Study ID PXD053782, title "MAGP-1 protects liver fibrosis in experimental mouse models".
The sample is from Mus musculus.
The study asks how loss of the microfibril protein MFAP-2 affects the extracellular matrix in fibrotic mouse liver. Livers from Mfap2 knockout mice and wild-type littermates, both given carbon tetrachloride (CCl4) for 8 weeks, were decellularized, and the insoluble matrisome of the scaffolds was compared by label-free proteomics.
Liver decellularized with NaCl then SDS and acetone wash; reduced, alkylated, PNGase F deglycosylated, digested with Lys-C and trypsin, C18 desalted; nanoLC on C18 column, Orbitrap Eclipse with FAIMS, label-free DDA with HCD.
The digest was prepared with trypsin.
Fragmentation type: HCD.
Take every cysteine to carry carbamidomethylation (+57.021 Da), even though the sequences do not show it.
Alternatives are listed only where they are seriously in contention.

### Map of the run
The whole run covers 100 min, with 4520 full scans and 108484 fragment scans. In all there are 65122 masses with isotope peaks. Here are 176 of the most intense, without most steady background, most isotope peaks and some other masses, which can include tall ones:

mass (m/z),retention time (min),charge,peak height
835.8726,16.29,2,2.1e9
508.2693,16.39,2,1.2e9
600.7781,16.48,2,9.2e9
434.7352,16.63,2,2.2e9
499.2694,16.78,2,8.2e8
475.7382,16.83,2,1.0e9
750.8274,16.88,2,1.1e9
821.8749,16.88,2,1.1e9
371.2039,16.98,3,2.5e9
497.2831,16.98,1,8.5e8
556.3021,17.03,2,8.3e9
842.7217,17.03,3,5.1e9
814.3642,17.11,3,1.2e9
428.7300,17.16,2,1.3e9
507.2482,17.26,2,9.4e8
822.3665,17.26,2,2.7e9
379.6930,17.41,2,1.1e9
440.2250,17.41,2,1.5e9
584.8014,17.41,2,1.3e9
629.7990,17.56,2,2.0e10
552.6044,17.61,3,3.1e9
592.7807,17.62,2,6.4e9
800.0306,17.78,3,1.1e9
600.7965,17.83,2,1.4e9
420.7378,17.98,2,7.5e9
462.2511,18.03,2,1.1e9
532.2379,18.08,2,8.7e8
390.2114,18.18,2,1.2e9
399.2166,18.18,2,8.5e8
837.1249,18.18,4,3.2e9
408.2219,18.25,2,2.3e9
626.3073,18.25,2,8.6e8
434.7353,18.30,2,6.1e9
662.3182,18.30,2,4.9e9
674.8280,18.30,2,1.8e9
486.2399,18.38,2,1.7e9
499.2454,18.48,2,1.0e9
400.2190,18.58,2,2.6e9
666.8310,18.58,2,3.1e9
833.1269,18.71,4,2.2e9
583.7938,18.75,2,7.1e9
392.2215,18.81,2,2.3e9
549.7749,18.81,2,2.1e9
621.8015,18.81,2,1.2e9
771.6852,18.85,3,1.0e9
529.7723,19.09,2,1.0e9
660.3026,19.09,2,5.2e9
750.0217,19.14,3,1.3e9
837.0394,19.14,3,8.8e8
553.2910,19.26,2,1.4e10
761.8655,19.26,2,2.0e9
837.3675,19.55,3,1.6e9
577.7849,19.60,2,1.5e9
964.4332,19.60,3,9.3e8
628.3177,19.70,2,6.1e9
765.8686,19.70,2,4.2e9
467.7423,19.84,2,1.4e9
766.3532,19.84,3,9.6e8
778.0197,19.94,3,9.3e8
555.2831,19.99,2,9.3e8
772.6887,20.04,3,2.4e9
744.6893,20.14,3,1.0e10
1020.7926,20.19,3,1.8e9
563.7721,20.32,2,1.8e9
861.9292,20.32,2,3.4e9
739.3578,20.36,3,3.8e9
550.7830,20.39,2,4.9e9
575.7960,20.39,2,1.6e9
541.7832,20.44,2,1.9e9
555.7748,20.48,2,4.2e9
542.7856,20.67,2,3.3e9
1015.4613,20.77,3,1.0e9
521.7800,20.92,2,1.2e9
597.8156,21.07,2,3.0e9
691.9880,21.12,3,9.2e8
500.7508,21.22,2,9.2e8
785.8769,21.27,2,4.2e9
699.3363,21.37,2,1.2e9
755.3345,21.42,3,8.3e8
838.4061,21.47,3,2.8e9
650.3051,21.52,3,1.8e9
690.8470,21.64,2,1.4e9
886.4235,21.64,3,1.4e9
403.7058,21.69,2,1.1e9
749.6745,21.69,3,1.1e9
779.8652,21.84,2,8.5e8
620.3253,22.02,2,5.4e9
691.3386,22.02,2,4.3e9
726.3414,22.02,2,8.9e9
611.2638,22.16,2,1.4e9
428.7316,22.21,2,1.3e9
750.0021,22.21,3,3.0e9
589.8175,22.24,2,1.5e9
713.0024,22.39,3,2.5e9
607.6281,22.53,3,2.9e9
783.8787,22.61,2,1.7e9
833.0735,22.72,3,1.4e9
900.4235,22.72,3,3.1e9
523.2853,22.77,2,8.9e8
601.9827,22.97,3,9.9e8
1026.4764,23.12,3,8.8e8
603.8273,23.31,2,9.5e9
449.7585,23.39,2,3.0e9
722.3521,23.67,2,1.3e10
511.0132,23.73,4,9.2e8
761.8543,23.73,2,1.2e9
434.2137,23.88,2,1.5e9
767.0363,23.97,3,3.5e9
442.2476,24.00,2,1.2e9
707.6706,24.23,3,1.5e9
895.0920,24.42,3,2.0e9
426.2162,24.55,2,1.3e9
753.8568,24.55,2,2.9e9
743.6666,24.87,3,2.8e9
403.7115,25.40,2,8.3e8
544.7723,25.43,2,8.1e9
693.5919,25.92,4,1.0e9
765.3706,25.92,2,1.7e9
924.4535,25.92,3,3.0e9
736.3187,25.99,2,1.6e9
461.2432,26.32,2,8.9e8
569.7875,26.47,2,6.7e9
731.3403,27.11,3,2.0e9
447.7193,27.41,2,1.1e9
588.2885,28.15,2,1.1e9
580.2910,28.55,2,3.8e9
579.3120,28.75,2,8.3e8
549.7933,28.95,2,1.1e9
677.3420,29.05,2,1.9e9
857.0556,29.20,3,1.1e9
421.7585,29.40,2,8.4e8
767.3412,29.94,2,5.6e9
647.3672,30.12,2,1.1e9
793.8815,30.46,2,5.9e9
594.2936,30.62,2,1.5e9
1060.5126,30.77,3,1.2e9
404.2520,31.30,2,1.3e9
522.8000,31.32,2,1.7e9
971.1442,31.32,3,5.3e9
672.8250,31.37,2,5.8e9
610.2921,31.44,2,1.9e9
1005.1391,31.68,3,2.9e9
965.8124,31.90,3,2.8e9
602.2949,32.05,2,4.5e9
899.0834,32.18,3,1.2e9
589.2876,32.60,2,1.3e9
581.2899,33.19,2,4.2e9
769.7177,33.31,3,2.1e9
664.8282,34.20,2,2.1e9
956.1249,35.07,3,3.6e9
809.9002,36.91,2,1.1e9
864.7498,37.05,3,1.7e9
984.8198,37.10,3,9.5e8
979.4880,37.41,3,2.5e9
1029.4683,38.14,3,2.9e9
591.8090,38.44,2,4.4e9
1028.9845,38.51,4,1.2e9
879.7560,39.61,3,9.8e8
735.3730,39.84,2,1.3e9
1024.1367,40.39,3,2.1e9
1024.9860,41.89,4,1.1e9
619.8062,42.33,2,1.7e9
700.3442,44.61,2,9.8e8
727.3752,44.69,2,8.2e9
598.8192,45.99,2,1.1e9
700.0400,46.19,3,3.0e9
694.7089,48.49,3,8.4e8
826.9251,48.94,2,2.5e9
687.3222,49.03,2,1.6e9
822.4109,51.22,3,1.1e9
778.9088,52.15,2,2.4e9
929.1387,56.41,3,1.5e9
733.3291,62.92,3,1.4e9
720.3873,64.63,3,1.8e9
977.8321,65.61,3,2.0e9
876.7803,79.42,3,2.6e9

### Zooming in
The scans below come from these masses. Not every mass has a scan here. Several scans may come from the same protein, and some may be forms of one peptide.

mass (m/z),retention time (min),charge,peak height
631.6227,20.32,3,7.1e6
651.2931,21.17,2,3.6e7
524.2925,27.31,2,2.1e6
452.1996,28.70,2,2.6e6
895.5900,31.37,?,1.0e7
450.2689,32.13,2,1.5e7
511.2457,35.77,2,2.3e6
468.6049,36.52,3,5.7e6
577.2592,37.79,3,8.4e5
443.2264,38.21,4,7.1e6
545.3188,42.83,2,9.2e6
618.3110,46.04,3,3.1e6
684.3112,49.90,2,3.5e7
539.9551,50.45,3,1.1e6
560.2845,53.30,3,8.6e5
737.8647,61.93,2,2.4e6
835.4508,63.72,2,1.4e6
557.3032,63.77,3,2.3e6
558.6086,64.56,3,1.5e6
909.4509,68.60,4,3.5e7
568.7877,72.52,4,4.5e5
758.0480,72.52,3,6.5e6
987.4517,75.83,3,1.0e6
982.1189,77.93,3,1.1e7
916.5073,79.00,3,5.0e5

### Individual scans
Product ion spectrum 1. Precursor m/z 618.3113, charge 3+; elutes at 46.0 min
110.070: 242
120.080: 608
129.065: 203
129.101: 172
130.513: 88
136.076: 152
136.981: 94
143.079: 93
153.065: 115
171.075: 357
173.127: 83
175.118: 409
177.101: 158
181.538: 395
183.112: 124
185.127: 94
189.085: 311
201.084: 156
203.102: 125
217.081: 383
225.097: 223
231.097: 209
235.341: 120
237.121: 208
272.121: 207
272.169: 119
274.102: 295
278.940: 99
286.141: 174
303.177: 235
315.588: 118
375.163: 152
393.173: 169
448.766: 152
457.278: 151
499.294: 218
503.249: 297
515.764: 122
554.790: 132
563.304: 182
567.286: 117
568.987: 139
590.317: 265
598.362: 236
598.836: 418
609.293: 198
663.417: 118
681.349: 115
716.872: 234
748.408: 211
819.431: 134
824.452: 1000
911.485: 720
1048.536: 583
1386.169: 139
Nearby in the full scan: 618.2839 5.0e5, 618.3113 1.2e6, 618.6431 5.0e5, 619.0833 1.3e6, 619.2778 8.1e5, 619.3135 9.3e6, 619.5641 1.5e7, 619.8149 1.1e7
Ions assigned: y1 +R = 175.118, y2 +P = 272.169, y5 +AGV = 499.294, y6 +V = 598.362, y8 +PQ[Deamidated] = 824.452, y9 +S = 911.485, y10 +H = 1048.536, y13^2+ +EAI = 681.349, y14^2+ +A = 716.872, b2 +TD = 217.081, b3 +G = 274.102, y10-H2O^2+ = 515.764, a2 = 189.085, AG internal = 129.065, AI internal = 185.127, AE internal = 201.084, HS internal = 225.097, AEA internal = 272.121, imm(H) = 110.070, imm(F) = 120.080
Best match: TDGFAEAIHSPQ[Deamidated]VAGVPR - 0.98
From: Nucleoprotein TPR (Tpr, F6ZDS4)

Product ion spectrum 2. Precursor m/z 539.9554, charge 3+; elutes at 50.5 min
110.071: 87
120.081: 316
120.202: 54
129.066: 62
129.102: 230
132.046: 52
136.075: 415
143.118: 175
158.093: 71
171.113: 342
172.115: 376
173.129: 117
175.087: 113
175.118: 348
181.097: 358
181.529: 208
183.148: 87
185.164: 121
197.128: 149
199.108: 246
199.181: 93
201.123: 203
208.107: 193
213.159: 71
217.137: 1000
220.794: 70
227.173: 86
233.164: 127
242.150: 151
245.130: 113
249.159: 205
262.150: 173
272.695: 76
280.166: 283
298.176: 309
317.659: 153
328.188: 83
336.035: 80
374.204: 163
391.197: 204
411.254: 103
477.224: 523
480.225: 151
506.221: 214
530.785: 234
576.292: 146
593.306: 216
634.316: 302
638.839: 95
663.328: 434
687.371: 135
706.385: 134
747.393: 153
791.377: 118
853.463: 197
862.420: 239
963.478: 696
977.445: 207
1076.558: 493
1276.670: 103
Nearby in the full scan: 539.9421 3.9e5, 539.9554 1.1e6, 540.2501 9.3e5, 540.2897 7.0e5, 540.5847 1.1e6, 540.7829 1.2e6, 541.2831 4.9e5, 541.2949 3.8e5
Ions assigned: y1 +R = 175.118, y2 +S = 262.150, y3 +E = 391.197, y4 +D = 506.221, y5 +K = 634.316, y5^2+ = 317.659, y6 +I = 747.393, y6^2+ = 374.204, y7 +D = 862.420, y8 +T = 963.478, y9 +I = 1076.558, y11 +TV = 1276.670, y11^2+ = 638.839, y12^2+ +P = 687.371, b2 +ML = 245.130, y1-NH3 = 158.093, b8-H2O = 853.463, a2 = 217.137, PTV-H2O internal = 280.166, PTV internal = 298.176
Best match: MLPTVITDIKDESR - 0.99
From: 2-aminomuconic semialdehyde dehydrogenase (Aldh8a1, Q8BH00)

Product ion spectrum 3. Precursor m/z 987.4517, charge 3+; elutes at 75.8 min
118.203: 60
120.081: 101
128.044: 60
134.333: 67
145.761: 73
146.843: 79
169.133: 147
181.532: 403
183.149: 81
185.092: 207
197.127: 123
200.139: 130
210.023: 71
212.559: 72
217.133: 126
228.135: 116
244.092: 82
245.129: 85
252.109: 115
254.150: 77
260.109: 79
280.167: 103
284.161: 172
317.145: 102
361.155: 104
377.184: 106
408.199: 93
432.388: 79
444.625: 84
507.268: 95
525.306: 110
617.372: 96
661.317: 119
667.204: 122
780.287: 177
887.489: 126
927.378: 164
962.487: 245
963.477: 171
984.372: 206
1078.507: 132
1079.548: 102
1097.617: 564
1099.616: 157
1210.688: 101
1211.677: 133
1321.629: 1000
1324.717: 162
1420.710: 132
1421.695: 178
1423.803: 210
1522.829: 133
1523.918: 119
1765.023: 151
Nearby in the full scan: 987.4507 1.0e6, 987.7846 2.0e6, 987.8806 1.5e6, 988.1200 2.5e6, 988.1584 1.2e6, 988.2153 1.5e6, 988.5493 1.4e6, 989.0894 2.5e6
Ions assigned: y5 = 617.372, y8 +SEE = 962.487, y11 +PFD = 1321.629, y11^2+ = 661.317, y12 +V = 1420.710, b5 = 667.204, b6 +I = 780.287, b8 +FG = 984.372, GPV internal = 254.150, VTC internal = 361.155, imm(F) = 120.081
Best match: CM[Oxidation]TEEIFGPVTCVVPFDSEEEVITR - 0.90
From: 2-aminomuconic semialdehyde dehydrogenase (Aldh8a1, Q8BH00)

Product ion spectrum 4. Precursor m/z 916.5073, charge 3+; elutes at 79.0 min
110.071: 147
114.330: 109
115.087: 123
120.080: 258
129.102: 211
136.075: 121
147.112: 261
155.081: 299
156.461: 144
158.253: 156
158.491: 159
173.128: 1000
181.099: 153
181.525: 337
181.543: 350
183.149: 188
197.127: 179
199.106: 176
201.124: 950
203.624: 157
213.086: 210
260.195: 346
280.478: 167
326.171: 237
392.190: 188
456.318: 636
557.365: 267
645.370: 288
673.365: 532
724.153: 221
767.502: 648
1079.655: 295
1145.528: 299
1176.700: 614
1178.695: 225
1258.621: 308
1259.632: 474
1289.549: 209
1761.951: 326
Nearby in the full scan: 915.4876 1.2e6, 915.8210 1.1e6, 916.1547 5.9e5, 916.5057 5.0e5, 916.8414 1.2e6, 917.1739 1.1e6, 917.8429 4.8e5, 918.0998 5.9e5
Ions assigned: y1 +K = 147.112, y2 +I = 260.195, y4 +PV = 456.318, y5 +T = 557.365, y7 +PI = 767.502, y11 = 1079.655, y12 +P = 1176.700, y17 = 1761.951, b2 +SL = 201.124, y1-H2O = 129.102, a2 = 173.128, PG internal = 155.081, PT-H2O internal = 181.099, PV internal = 197.127, PT internal = 199.106, PD internal = 213.086, IPD internal = 326.171, PDLPLH internal = 673.365, imm(H) = 110.071
Best match: SLIPDLPLHPMDELPGGPTPITPVIK - 0.90
From: Arf-GAP with Rho-GAP domain, ANK repeat and PH domain-containing protein 1 (Arap1, Q4LDD4)

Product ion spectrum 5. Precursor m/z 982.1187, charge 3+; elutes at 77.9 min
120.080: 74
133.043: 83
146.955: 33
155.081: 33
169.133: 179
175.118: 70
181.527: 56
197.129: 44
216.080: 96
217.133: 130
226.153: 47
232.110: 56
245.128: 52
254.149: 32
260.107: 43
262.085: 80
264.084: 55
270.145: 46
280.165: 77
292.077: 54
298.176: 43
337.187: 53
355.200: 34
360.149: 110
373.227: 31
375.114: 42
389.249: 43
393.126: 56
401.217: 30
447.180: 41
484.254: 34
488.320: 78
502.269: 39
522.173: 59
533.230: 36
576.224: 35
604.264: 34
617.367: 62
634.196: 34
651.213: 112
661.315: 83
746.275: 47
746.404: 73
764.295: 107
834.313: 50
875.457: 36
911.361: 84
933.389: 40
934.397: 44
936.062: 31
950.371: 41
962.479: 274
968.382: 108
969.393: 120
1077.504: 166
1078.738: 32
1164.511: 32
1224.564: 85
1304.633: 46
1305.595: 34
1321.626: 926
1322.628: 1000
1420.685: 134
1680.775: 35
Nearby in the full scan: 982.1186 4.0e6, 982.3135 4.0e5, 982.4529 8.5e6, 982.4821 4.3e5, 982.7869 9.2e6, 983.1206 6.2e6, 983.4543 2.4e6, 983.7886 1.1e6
Against scan 3, this peptide measures about 16.00 Da lighter. Recurring here: that scan's y5, y8, y11, y11^2+ and y12. Shifted by that mass: that scan's b5 to 651.213, b6 to 764.295, b8 to 968.382.
Ions assigned: y1 +R = 175.118, y3 +IT = 389.249, y4 +V = 488.320, y5 +E = 617.367, y6 +E = 746.404, y7 +E = 875.457, y8 +S = 962.479, y9 +D = 1077.504, y10 +F = 1224.564, y11 +P = 1321.626, y11^2+ = 661.315, y12 +V = 1420.685, b2 +CM = 292.077, b3 +T = 393.126, b4 +E = 522.173, b5 +E = 651.213, b6 +I = 764.295, b7 +F = 911.361, b8 +G = 968.382, b10 +PV = 1164.511, b3-H2O = 375.114, b6-H2O = 746.275, b8-H2O = 950.371, a1 = 133.043, a2 = 264.084, GP internal = 155.081, PV-CO internal = 169.133, PV internal = 197.129, PF-CO internal = 217.133, CV-CO internal = 232.110, PF internal = 245.128, GPV internal = 254.149, CV internal = 260.107, TC internal = 262.085, PVT-H2O internal = 280.165, PVT internal = 298.176, GPVT internal = 355.200, FGPV internal = 401.217, imm(F) = 120.080, b8 isotope = 969.393, y11 isotope = 1322.628
Best match: CMTEEIFGPVTCVVPFDSEEEVITR - 0.99
From: 2-aminomuconic semialdehyde dehydrogenase (Aldh8a1, Q8BH00)

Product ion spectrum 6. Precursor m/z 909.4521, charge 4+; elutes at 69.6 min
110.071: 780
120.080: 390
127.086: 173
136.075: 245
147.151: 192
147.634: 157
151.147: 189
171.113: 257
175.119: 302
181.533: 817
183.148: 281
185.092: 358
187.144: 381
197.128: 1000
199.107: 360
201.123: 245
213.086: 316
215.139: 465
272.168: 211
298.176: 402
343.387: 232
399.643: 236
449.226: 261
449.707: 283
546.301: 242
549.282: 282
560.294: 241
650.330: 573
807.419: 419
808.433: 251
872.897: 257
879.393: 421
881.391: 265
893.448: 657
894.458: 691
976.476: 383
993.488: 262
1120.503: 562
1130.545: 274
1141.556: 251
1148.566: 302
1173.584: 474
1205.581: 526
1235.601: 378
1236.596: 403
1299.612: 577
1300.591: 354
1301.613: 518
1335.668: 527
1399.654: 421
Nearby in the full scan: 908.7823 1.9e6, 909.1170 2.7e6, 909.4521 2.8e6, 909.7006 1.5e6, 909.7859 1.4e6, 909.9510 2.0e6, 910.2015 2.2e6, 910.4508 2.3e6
Ions assigned: none
Best match: no reliable match

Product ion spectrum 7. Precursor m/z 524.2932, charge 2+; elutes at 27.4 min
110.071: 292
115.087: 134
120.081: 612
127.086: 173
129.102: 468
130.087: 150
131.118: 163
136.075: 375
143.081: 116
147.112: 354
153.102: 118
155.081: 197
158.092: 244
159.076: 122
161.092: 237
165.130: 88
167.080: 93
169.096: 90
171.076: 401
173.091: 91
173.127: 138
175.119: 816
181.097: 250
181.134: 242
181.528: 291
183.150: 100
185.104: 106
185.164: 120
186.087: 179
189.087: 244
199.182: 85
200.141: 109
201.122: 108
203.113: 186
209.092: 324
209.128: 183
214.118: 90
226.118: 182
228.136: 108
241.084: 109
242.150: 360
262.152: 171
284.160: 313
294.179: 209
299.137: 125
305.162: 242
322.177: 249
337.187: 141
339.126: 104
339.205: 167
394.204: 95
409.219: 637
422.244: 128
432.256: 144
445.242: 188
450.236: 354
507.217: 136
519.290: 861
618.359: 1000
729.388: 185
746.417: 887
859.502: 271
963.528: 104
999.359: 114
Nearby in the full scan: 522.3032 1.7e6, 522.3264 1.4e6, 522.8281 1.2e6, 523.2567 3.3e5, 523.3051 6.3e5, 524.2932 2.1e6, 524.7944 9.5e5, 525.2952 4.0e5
Ions assigned: y1 +R = 175.119, y2 +S = 262.152, y4 +GI = 432.256, y5 +S = 519.290, y6 +V = 618.359, y7 +Q = 746.417, y8 +I = 859.502, b2 +TS = 189.087, y1-NH3 = 158.092, y7-NH3 = 729.388, b2-H2O = 171.076, b3-H2O = 284.160, a2 = 161.092
Best match: TSIQVSGISR - 0.99
From: Protein mono-ADP-ribosyltransferase PARP14 (Parp14, Q2EMV9)

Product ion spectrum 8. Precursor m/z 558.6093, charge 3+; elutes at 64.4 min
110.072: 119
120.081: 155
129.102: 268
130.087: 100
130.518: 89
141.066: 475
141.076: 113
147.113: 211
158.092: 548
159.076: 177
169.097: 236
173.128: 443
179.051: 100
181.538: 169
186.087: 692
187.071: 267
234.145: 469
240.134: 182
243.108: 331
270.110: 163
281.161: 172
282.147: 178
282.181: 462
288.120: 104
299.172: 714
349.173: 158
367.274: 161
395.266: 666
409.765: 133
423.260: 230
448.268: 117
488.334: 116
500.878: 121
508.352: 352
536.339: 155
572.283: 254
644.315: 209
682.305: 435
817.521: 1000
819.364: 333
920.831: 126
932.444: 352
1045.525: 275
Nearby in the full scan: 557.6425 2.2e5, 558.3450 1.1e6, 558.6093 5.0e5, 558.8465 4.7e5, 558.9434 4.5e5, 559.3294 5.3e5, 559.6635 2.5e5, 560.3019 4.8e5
Ions assigned: y1 +K = 147.113, y2 +S = 234.145, y3 +D = 349.173, y6 +AFD = 682.305, y7 +H = 819.364, y8 +L = 932.444, y9 +I = 1045.525, y11^2+ +NQ = 644.315, b2 +AD = 187.071, b3 +T = 288.120, y1-H2O = 129.102, y1-NH3 = 130.087, b3-H2O = 270.110, a2 = 159.076, imm(H) = 110.072, imm(F) = 120.081
Best match: ADTVNQILHAFDDSK - 0.99
From: Scaffold attachment factor B2 (Safb2, Q80YR5)

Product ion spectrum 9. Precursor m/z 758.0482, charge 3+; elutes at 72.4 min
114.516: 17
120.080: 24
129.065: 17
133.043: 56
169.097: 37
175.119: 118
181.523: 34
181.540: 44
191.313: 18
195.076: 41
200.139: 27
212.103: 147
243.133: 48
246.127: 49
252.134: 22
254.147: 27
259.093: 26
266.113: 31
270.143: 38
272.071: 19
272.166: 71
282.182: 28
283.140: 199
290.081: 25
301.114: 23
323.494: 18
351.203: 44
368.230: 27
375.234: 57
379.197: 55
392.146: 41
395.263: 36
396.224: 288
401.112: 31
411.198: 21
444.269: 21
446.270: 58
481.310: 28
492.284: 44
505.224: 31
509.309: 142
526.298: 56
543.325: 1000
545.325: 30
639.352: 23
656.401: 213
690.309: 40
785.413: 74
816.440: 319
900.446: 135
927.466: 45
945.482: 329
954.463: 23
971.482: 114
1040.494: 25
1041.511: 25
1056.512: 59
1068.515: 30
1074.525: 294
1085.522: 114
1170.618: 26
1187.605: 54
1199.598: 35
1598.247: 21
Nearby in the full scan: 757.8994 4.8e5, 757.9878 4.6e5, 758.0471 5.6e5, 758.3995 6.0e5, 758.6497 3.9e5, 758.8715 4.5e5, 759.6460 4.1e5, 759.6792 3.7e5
Ions assigned: y1 +R = 175.119, y3 +TV = 375.234, y4 +A = 446.270, y5 +P = 543.325, y5^2+ = 272.166, y6 +I = 656.401, y7 +C = 816.440, y8 +E = 945.482, y9 +E = 1074.525, y10 +L = 1187.605, b2 +NP = 212.103, b3 +A = 283.140, b4 +I = 396.224, b5 +I = 509.309, b7 +FE = 785.413, b8 +D = 900.446, b9 +A = 971.482, b10 +N = 1085.522, y5-NH3 = 526.298, y8-H2O = 927.466, y9-H2O = 1056.512, b2-NH3 = 195.076, b3-NH3 = 266.113, b4-NH3 = 379.197, b5-NH3 = 492.284, b6-NH3 = 639.352, b9-NH3 = 954.463, a4 = 368.230, a5 = 481.310, PA internal = 169.097, LE internal = 243.133, PAT-H2O internal = 252.134, EE internal = 259.093, PAT internal = 270.143, EC-H2O internal = 272.071, PAI internal = 282.182, EC internal = 290.081, DAN internal = 301.114, FED internal = 392.146, PAII internal = 395.263, imm(F) = 120.080, imm(C(cam)) = 133.043
Best match: NPAIIFEDANLEECIPATVR - 0.99
From: 2-aminomuconic semialdehyde dehydrogenase (Aldh8a1, Q8BH00)

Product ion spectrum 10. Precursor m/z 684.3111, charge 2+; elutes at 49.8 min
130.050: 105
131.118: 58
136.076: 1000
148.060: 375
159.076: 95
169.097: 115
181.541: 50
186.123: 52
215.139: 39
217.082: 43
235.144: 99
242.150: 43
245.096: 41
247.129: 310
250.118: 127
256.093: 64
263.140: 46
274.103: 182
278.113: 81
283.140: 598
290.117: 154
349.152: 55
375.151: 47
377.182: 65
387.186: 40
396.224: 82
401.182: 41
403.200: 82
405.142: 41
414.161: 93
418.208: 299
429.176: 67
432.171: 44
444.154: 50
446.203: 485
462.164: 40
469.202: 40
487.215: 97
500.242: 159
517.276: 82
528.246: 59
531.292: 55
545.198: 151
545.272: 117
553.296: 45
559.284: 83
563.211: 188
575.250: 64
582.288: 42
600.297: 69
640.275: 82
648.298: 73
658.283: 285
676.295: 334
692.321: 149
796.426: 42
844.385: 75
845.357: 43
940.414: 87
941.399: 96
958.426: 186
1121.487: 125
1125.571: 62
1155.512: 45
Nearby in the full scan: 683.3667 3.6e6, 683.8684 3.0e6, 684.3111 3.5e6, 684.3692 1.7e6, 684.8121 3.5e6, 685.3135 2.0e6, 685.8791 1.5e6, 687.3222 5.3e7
Ions assigned: y1 +E = 148.060, y2 +V = 247.129, y6 = 692.321, b2 +TG = 159.076, b3 +D = 274.103, b4 +T = 375.151, b5 +G = 432.171, b6 +M = 563.211, b7 +L = 676.295, b9 +PA = 844.385, b10 +N = 958.426, b11 +Y = 1121.487, y1-H2O = 130.050, b3-H2O = 256.093, b5-H2O = 414.161, b6-H2O = 545.198, b7-H2O = 658.283, b10-H2O = 940.414, b10-NH3 = 941.399, a7 = 648.298, PA internal = 169.097, DT internal = 217.082, YV-CO internal = 235.144, NY-CO internal = 250.118, YV internal = 263.140, NY internal = 278.113, PAN internal = 283.140, TGM internal = 290.117, ANY internal = 349.152, NYV internal = 377.182, LPAN internal = 396.224, TGML internal = 403.200, DTGM internal = 405.142, PANY internal = 446.203, PANYV internal = 545.272, imm(Y) = 136.076
Best match: TGDTGMLPANYVE - 0.99
From: LIM and SH3 domain protein 1 (Lasp1, Q61792)

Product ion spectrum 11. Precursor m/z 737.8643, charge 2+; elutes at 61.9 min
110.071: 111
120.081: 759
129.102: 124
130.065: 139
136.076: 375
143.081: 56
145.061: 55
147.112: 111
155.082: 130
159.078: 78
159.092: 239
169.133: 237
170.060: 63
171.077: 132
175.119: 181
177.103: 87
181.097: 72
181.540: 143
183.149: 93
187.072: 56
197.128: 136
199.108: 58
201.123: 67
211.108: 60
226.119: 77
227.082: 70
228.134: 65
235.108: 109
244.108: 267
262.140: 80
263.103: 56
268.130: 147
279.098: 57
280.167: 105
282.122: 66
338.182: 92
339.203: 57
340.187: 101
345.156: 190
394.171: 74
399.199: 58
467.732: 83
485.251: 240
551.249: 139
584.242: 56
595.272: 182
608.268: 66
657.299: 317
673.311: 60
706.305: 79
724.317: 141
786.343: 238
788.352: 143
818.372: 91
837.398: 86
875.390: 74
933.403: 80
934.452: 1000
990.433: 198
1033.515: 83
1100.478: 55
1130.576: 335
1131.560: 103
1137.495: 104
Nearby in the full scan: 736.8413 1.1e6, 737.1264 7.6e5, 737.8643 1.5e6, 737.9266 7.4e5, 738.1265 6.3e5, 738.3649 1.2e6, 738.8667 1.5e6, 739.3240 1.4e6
Ions assigned: y1 +K = 147.112, y2 +D = 262.140, y5 +GFE = 595.272, y6 +E = 724.317, y7 +L = 837.398, y8 +P = 934.452, y8^2+ = 467.732, y9 +V = 1033.515, y10 +P = 1130.576, b2 +WG = 244.108, b3 +T = 345.156, y1-H2O = 129.102, y6-H2O = 706.305, PLE internal = 340.187, imm(F) = 120.081, imm(W) = 159.092
Best match: WGTPVPLEGFEDK - 0.99
From: Methionine--tRNA ligase, cytoplasmic (Mars1, Q68FL6)

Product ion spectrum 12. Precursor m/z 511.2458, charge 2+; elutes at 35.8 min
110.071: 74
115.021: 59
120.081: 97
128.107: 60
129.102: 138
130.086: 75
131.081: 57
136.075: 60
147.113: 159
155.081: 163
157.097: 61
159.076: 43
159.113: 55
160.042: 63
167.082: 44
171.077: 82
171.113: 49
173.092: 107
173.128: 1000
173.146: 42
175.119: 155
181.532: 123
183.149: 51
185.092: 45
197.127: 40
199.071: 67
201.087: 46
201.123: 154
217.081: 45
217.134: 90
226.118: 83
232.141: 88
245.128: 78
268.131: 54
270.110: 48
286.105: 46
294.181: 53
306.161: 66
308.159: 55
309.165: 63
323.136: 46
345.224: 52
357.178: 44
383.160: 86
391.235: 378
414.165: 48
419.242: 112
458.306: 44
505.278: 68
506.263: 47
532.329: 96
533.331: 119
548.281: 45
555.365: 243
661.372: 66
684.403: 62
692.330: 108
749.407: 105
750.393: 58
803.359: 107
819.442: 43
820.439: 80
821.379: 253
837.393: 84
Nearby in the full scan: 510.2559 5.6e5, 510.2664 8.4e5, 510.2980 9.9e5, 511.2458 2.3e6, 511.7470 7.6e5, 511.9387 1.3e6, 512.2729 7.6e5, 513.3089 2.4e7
Ions assigned: y1 +K = 147.113, y2 +F = 294.181, y3 +P = 391.235, y4 +D = 506.263, y6 +AD = 692.330, y7 +E = 821.379, b2 +SI = 201.123, y1-H2O = 129.102, y1-NH3 = 130.086, y7-H2O = 803.359, a2 = 173.128, imm(F) = 120.081
Best match: SIEADDPFK - 0.99
From: SPARC related modular calcium binding 1 (Smoc1, A0A0R4J1E4)

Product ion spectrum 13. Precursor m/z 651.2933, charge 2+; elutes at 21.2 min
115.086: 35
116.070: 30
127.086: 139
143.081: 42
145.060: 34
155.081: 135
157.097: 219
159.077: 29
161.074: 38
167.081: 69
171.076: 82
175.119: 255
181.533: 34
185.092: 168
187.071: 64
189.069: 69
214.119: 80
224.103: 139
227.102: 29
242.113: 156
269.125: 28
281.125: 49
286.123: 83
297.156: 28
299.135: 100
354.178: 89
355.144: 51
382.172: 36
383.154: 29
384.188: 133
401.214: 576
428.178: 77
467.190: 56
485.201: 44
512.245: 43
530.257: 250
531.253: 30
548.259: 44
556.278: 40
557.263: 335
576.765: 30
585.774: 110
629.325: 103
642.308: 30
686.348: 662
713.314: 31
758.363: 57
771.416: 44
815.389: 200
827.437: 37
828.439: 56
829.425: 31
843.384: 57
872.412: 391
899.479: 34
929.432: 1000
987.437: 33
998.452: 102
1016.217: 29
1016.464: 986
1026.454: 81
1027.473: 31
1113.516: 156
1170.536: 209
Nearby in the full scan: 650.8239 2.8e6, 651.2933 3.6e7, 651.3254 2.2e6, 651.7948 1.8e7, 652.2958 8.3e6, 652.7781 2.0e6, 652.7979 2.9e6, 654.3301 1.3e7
Ions assigned: y1 +R = 175.119, y3 +PE = 401.214, y4 +E = 530.257, y5 +V = 629.325, y6 +G = 686.348, y7 +E = 815.389, y8 +G = 872.412, y9 +G = 929.432, y10 +S = 1016.464, y11 +P = 1113.516, y11^2+ = 557.263, y12 +G = 1170.536, y12^2+ = 585.774, b2 +MG = 189.069, b3 +P = 286.123, y3-NH3 = 384.188, y4-H2O = 512.245, y10-H2O = 998.452, y11-H2O^2+ = 548.259, y12-H2O^2+ = 576.765, b4-H2O = 355.144, a2 = 161.074, GP-CO internal = 127.086, SG internal = 145.060, GP internal = 155.081, GV internal = 157.097, GE-CO internal = 159.077, PS-H2O internal = 167.081, PS internal = 185.092, GE internal = 187.071, GPS-H2O internal = 224.103, EP internal = 227.102, GPS internal = 242.113, GPSG internal = 299.135, PSGGE internal = 428.178, PSGGEG internal = 485.201
Best match: MGPSGGEGVEPER - 0.99
From: LIM and SH3 domain protein 1 (Lasp1, Q61792)

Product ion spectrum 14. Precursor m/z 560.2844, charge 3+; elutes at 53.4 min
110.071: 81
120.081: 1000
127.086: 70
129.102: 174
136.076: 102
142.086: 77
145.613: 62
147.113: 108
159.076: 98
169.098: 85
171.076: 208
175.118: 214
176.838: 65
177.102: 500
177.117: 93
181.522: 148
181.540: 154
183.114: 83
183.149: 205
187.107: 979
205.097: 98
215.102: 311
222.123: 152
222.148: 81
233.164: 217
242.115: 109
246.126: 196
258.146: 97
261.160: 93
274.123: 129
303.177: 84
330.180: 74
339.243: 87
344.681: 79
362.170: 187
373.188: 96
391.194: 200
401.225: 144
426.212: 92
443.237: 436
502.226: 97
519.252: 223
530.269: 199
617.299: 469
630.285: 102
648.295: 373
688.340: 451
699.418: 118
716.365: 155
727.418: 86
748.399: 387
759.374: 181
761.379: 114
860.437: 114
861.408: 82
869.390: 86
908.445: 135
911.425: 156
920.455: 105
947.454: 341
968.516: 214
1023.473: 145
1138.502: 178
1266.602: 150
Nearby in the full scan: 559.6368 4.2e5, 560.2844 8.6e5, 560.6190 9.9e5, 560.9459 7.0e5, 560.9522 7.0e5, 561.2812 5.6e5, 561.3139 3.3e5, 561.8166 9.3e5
Ions assigned: y1 +R = 175.118, y4 +PGN = 443.237, y4^2+ = 222.123, y5 +S = 530.269, y6 +S = 617.299, y7 +A = 688.340, y8 +A = 759.374, y10 +ST = 947.454, b2 +DV = 215.102, b3 +F = 362.170, y4-NH3 = 426.212, a2 = 187.107, SA internal = 159.076, FL-CO internal = 233.164, SPG internal = 242.115, SAV internal = 258.146, FL internal = 261.160, imm(F) = 120.081
Best match: DVFLSAVSTAASSPGNR - 0.99
From: Tudor domain-containing protein 7 (Tdrd7, Q8K1H1)
Probably mixed in: GFPIKDDFLEQSER (3+, m/z 560.95): b2 = 205.097, y3 = 391.194, y4 = 519.252, y5 = 648.295, y6 = 761.379, y7 = 908.445, b8 = 920.455, y8 = 1023.473, y9 = 1138.502, y10 = 1266.602

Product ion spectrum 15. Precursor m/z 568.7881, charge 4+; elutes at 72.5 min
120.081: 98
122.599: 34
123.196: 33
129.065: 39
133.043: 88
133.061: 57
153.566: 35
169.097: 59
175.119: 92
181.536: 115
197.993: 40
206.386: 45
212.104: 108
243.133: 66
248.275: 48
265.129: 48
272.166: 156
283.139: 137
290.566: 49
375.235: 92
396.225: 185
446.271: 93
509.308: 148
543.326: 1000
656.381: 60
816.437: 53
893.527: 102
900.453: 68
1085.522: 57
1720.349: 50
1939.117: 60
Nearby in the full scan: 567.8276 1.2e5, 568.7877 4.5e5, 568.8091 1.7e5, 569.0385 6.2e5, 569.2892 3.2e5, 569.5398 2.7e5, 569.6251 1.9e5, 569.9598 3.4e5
Same neutral mass as scan 9, at another charge and at about the same time. The peaks in common include scan 9's b8, b10, y1, y3, y4, y5, y5^2+ and y7.
Ions assigned: y1 +R = 175.119, y3 +TV = 375.235, y4 +A = 446.271, y5 +P = 543.326, y5^2+ = 272.166, y7 +CI = 816.437, b2 +NP = 212.104, b3 +A = 283.139, b4 +I = 396.225, b5 +I = 509.308, b6 +F = 656.381, b8 +ED = 900.453, b10 +AN = 1085.522, b3-H2O = 265.129, PA internal = 169.097, LE internal = 243.133, imm(F) = 120.081, imm(C(cam)) = 133.043
Best match: NPAIIFEDANLEECIPATVR - 0.99
From: 2-aminomuconic semialdehyde dehydrogenase (Aldh8a1, Q8BH00)

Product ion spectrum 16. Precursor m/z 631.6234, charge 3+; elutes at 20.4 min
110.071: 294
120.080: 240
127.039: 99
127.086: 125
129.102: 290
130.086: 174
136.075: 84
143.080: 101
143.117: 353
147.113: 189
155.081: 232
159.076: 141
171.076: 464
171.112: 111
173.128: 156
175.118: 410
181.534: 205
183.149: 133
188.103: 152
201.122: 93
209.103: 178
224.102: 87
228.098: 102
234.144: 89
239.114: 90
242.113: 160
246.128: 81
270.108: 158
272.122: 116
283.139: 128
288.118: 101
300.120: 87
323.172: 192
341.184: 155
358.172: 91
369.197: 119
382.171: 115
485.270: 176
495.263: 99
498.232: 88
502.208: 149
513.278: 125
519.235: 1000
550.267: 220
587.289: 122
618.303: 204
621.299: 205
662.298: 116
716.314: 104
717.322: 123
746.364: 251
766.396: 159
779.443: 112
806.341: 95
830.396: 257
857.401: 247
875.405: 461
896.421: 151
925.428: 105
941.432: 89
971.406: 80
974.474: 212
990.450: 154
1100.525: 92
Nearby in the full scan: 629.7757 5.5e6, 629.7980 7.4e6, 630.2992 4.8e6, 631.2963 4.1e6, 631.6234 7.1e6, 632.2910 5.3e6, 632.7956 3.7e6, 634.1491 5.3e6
Ions assigned: none
Best match: no reliable match

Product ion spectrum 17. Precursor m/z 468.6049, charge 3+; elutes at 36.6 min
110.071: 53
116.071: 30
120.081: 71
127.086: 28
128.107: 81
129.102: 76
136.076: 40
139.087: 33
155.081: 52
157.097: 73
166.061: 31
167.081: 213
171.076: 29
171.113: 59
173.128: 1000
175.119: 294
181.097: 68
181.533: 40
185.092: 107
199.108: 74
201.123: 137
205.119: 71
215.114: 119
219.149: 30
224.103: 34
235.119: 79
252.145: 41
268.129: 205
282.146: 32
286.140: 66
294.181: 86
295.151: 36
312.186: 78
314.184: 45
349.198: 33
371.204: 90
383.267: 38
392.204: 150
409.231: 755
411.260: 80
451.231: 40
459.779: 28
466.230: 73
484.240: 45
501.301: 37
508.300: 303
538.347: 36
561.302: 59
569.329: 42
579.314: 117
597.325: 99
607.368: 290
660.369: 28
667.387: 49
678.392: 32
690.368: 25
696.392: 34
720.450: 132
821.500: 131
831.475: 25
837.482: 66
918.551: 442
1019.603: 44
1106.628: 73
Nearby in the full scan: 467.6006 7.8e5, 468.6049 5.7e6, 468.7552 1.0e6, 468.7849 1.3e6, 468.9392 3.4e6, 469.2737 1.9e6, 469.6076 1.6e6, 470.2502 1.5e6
Ions assigned: y1 +R = 175.119, y3 +PH = 409.231, y3^2+ = 205.119, y4 +V = 508.300, y5 +V = 607.368, y6 +L = 720.450, y7 +T = 821.500, y8 +P = 918.551, y8^2+ = 459.779, y9 +T = 1019.603, y10 +S = 1106.628, b2 +TV = 201.123, y2-NH3 = 295.151, y3-NH3 = 392.204, y9-H2O^2+ = 501.301, a2 = 173.128, PS-CO internal = 157.097, PS-H2O internal = 167.081, TP-CO internal = 171.113, TP-H2O internal = 181.097, PS internal = 185.092, TP internal = 199.108, PH internal = 235.119, PST-H2O internal = 268.129, PST internal = 286.140, PTLV internal = 411.260, PSTPT internal = 484.240, PSTPTL internal = 597.325, imm(H) = 110.071
Best match: TVPSTPTLVVPHR - 0.99
From: Nucleoprotein TPR (Tpr, F6ZDS4)

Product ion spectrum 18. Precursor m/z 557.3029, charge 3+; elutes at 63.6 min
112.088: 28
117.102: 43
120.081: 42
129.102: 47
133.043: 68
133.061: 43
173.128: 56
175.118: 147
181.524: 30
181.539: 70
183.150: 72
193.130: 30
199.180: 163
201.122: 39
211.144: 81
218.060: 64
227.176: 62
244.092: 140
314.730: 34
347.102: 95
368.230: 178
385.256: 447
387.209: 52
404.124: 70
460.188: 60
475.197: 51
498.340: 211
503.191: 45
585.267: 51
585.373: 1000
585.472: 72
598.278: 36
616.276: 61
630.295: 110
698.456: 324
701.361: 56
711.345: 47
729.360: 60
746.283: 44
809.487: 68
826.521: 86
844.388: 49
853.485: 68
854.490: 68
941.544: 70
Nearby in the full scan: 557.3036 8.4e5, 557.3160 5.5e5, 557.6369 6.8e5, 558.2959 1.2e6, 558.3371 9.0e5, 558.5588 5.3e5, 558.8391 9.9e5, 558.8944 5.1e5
Ions assigned: y1 +R = 175.118, y3 +PL = 385.256, y3^2+ = 193.130, y4 +L = 498.340, y5 +S = 585.373, y6 +L = 698.456, y7 +Q = 826.521, y8 +D = 941.544, b2 +IL = 227.176, b3 +C = 387.209, b6 +GEG = 630.295, b7 +V = 729.360, b8 +D = 844.388, y3-NH3 = 368.230, y7-NH3 = 809.487, b7-H2O = 711.345, a2 = 199.180, LS-CO internal = 173.128, LP-CO internal = 183.150, LS internal = 201.122, LP internal = 211.144, CG internal = 218.060, DQ internal = 244.092, CGE internal = 347.102, CGEG internal = 404.124, LCGE internal = 460.188, imm(R-NH3) = 112.088, imm(C(cam)) = 133.043
Best match: ILCGEGVDQLSLPLR - 0.99
From: 2-aminomuconic semialdehyde dehydrogenase (Aldh8a1, Q8BH00)

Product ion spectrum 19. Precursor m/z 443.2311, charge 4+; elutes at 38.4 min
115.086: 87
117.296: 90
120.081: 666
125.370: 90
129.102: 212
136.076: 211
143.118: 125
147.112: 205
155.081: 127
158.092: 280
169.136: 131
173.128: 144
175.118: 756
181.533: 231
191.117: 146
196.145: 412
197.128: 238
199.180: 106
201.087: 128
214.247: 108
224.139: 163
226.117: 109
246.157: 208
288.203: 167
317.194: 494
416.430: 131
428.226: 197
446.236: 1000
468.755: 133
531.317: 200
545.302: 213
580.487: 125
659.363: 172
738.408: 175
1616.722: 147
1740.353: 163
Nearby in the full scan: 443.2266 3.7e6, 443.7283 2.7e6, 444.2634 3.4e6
Ions assigned: y1 +R = 175.118, y2 +A = 246.157, y3 +A = 317.194, y4 +E = 446.236, y5 +V = 545.302, b2 +VP = 197.128, y1-NH3 = 158.092, y4-H2O = 428.226, a2 = 169.136, EA internal = 201.087
Best match: VPNSGKEEIEAAVEAAR - 0.90
From: 2-aminomuconic semialdehyde dehydrogenase (Aldh8a1, Q8BH00)

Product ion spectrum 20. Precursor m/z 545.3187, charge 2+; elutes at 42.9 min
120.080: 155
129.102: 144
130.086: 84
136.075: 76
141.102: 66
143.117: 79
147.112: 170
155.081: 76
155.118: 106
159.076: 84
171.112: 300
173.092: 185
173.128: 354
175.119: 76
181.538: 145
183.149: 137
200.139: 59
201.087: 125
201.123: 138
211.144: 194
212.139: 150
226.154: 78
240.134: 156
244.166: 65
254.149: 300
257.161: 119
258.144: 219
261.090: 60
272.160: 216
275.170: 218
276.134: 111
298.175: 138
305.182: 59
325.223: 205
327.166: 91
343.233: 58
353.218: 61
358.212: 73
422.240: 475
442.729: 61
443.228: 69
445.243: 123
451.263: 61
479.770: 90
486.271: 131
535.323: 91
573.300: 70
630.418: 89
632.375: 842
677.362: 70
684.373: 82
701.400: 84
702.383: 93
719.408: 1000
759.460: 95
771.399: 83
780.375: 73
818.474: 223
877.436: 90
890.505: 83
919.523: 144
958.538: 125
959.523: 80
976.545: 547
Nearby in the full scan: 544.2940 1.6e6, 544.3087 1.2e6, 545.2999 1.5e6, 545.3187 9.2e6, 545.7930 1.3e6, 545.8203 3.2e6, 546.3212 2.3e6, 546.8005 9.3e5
Ions assigned: y1 +K = 147.112, y2 +Q = 275.170, y3 +F = 422.240, y4 +L = 535.323, y5 +P = 632.375, y6 +S = 719.408, y7 +V = 818.474, y8 +T = 919.523, y9 +G = 976.545, b2 +IG = 171.112, b3 +T = 272.160, y1-H2O = 129.102, y1-NH3 = 130.086, y2-H2O = 257.161, y2-NH3 = 258.144, y6-H2O = 701.400, y6-NH3 = 702.383, y8-H2O^2+ = 451.263, y9-H2O = 958.538, y9-NH3 = 959.523, y9-H2O^2+ = 479.770, b3-H2O = 254.149, b4-H2O = 353.218, a2 = 143.117, a3 = 244.166, GT internal = 159.076, TV-CO internal = 173.128, PL-CO internal = 183.149, TV internal = 201.123, PL internal = 211.144, FQ internal = 276.134, SPL internal = 298.175, PLF internal = 358.212, SPLF internal = 445.243, PLFQ internal = 486.271, imm(F) = 120.080
Best match: IGTVSPLFQK - 0.99
From: Methionine--tRNA ligase, cytoplasmic (Mars1, Q68FL6)

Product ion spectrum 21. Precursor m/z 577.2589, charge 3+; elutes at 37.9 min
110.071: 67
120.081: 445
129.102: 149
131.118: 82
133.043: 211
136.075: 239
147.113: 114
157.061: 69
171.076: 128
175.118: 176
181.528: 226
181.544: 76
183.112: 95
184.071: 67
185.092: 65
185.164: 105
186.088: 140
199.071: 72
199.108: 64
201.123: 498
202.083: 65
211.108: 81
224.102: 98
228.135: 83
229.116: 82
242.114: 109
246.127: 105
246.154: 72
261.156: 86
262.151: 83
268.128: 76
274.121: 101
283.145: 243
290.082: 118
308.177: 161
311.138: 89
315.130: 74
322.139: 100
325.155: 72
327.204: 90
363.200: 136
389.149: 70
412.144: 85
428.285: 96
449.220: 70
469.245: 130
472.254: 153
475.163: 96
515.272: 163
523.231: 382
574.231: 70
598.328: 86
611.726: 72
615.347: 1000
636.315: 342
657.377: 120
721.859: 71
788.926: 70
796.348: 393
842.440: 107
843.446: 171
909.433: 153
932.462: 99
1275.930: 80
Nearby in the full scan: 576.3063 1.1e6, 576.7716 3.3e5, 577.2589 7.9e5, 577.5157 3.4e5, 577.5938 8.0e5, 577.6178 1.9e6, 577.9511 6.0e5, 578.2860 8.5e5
Ions assigned: y1 +R = 175.118, y2 +S = 262.151, y3 +T = 363.200, y4 +C = 523.231, y5 +L = 636.315, y6 +C = 796.348, y7 +I = 909.433, b3 +SSF = 322.139, b2-H2O = 157.061, QGE internal = 315.130, imm(F) = 120.081, imm(C(cam)) = 133.043
Best match: SSFANQGEICLCTSR - 0.99
From: 2-aminomuconic semialdehyde dehydrogenase (Aldh8a1, Q8BH00)

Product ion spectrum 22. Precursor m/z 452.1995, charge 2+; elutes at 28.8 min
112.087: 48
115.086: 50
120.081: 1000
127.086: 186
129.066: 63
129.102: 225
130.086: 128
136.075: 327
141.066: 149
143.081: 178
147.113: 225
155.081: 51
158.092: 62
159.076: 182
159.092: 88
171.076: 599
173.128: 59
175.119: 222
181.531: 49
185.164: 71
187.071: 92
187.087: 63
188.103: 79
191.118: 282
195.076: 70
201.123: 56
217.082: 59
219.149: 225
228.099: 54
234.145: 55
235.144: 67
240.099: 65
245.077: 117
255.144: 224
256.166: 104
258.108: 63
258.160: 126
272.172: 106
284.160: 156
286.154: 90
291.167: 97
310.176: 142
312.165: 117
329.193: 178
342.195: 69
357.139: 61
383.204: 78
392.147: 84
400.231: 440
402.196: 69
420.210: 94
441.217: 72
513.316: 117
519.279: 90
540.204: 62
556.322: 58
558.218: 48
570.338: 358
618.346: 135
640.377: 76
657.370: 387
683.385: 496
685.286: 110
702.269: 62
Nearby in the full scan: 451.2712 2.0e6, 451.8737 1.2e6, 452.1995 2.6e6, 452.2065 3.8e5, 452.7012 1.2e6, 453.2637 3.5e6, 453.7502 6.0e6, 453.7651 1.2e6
Ions assigned: y1 +K = 147.113, y2 +Y = 310.176, y3 +M = 441.217, y5 +ED = 685.286, y1-H2O = 129.102, y1-NH3 = 130.086, a2 = 191.118, FED internal = 392.147, imm(F) = 120.081, imm(Y) = 136.075
Best match: AFEDMYK - 0.95
From: Tudor domain-containing protein 7 (Tdrd7, Q8K1H1)

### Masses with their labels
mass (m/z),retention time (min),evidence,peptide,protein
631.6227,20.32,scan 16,not assigned,-
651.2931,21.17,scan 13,MGPSGGEGVEPER,Lasp1
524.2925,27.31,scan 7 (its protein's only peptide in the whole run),TSIQVSGISR,Parp14 (rests on one peptide)
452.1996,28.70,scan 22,AFEDMYK,Tdrd7
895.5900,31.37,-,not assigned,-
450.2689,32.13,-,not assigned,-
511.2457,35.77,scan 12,SIEADDPFK,Smoc1
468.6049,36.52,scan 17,TVPSTPTLVVPHR,Tpr
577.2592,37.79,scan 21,SSFANQGEICLCTSR,Aldh8a1
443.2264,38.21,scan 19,VPNSGKEEIEAAVEAAR,Aldh8a1
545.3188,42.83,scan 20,IGTVSPLFQK,Mars1
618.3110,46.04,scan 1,TDGFAEAIHSPQ[Deamidated]VAGVPR,Tpr
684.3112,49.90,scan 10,TGDTGMLPANYVE,Lasp1
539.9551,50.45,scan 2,MLPTVITDIKDESR,Aldh8a1
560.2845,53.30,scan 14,DVFLSAVSTAASSPGNR,Tdrd7
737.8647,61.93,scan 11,WGTPVPLEGFEDK,Mars1
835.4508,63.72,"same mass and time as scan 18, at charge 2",ILCGEGVDQLSLPLR,Aldh8a1
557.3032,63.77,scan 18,ILCGEGVDQLSLPLR,Aldh8a1
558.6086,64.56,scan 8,ADTVNQILHAFDDSK,Safb2
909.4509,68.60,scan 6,not assigned,-
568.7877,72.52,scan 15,NPAIIFEDANLEECIPATVR,Aldh8a1
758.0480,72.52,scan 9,NPAIIFEDANLEECIPATVR,Aldh8a1
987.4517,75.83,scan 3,CM[Oxidation]TEEIFGPVTCVVPFDSEEEVITR,Aldh8a1
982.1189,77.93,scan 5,CMTEEIFGPVTCVVPFDSEEEVITR,Aldh8a1
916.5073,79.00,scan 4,SLIPDLPLHPMDELPGGPTPITPVIK,Arap1

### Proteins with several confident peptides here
- Scans 1 and 17: 2 peptides of Nucleoprotein TPR (Tpr, F6ZDS4). These scans cover residues 2201-2231 of its 2431 residues.
- Scans 2, 3, 5, 9, 15, 18, 19 and 21: 6 peptides of 2-aminomuconic semialdehyde dehydrogenase (Aldh8a1, Q8BH00). These scans cover residues 39-55, 258-292, 352-366 and 373-411 of its 487 residues.
- Scans 10 and 13: 2 peptides of LIM and SH3 domain protein 1 (Lasp1, Q61792). These scans cover residues 131-143 and 249-261 of its 263 residues.
- Scans 11 and 20: 2 peptides of Methionine--tRNA ligase, cytoplasmic (Mars1, Q68FL6). These scans cover residues 503-515 and 797-806 of its 902 residues.
- Scans 14 and 22: 2 peptides of Tudor domain-containing protein 7 (Tdrd7, Q8K1H1). These scans cover residues 352-358 and 835-851 of its 1086 residues.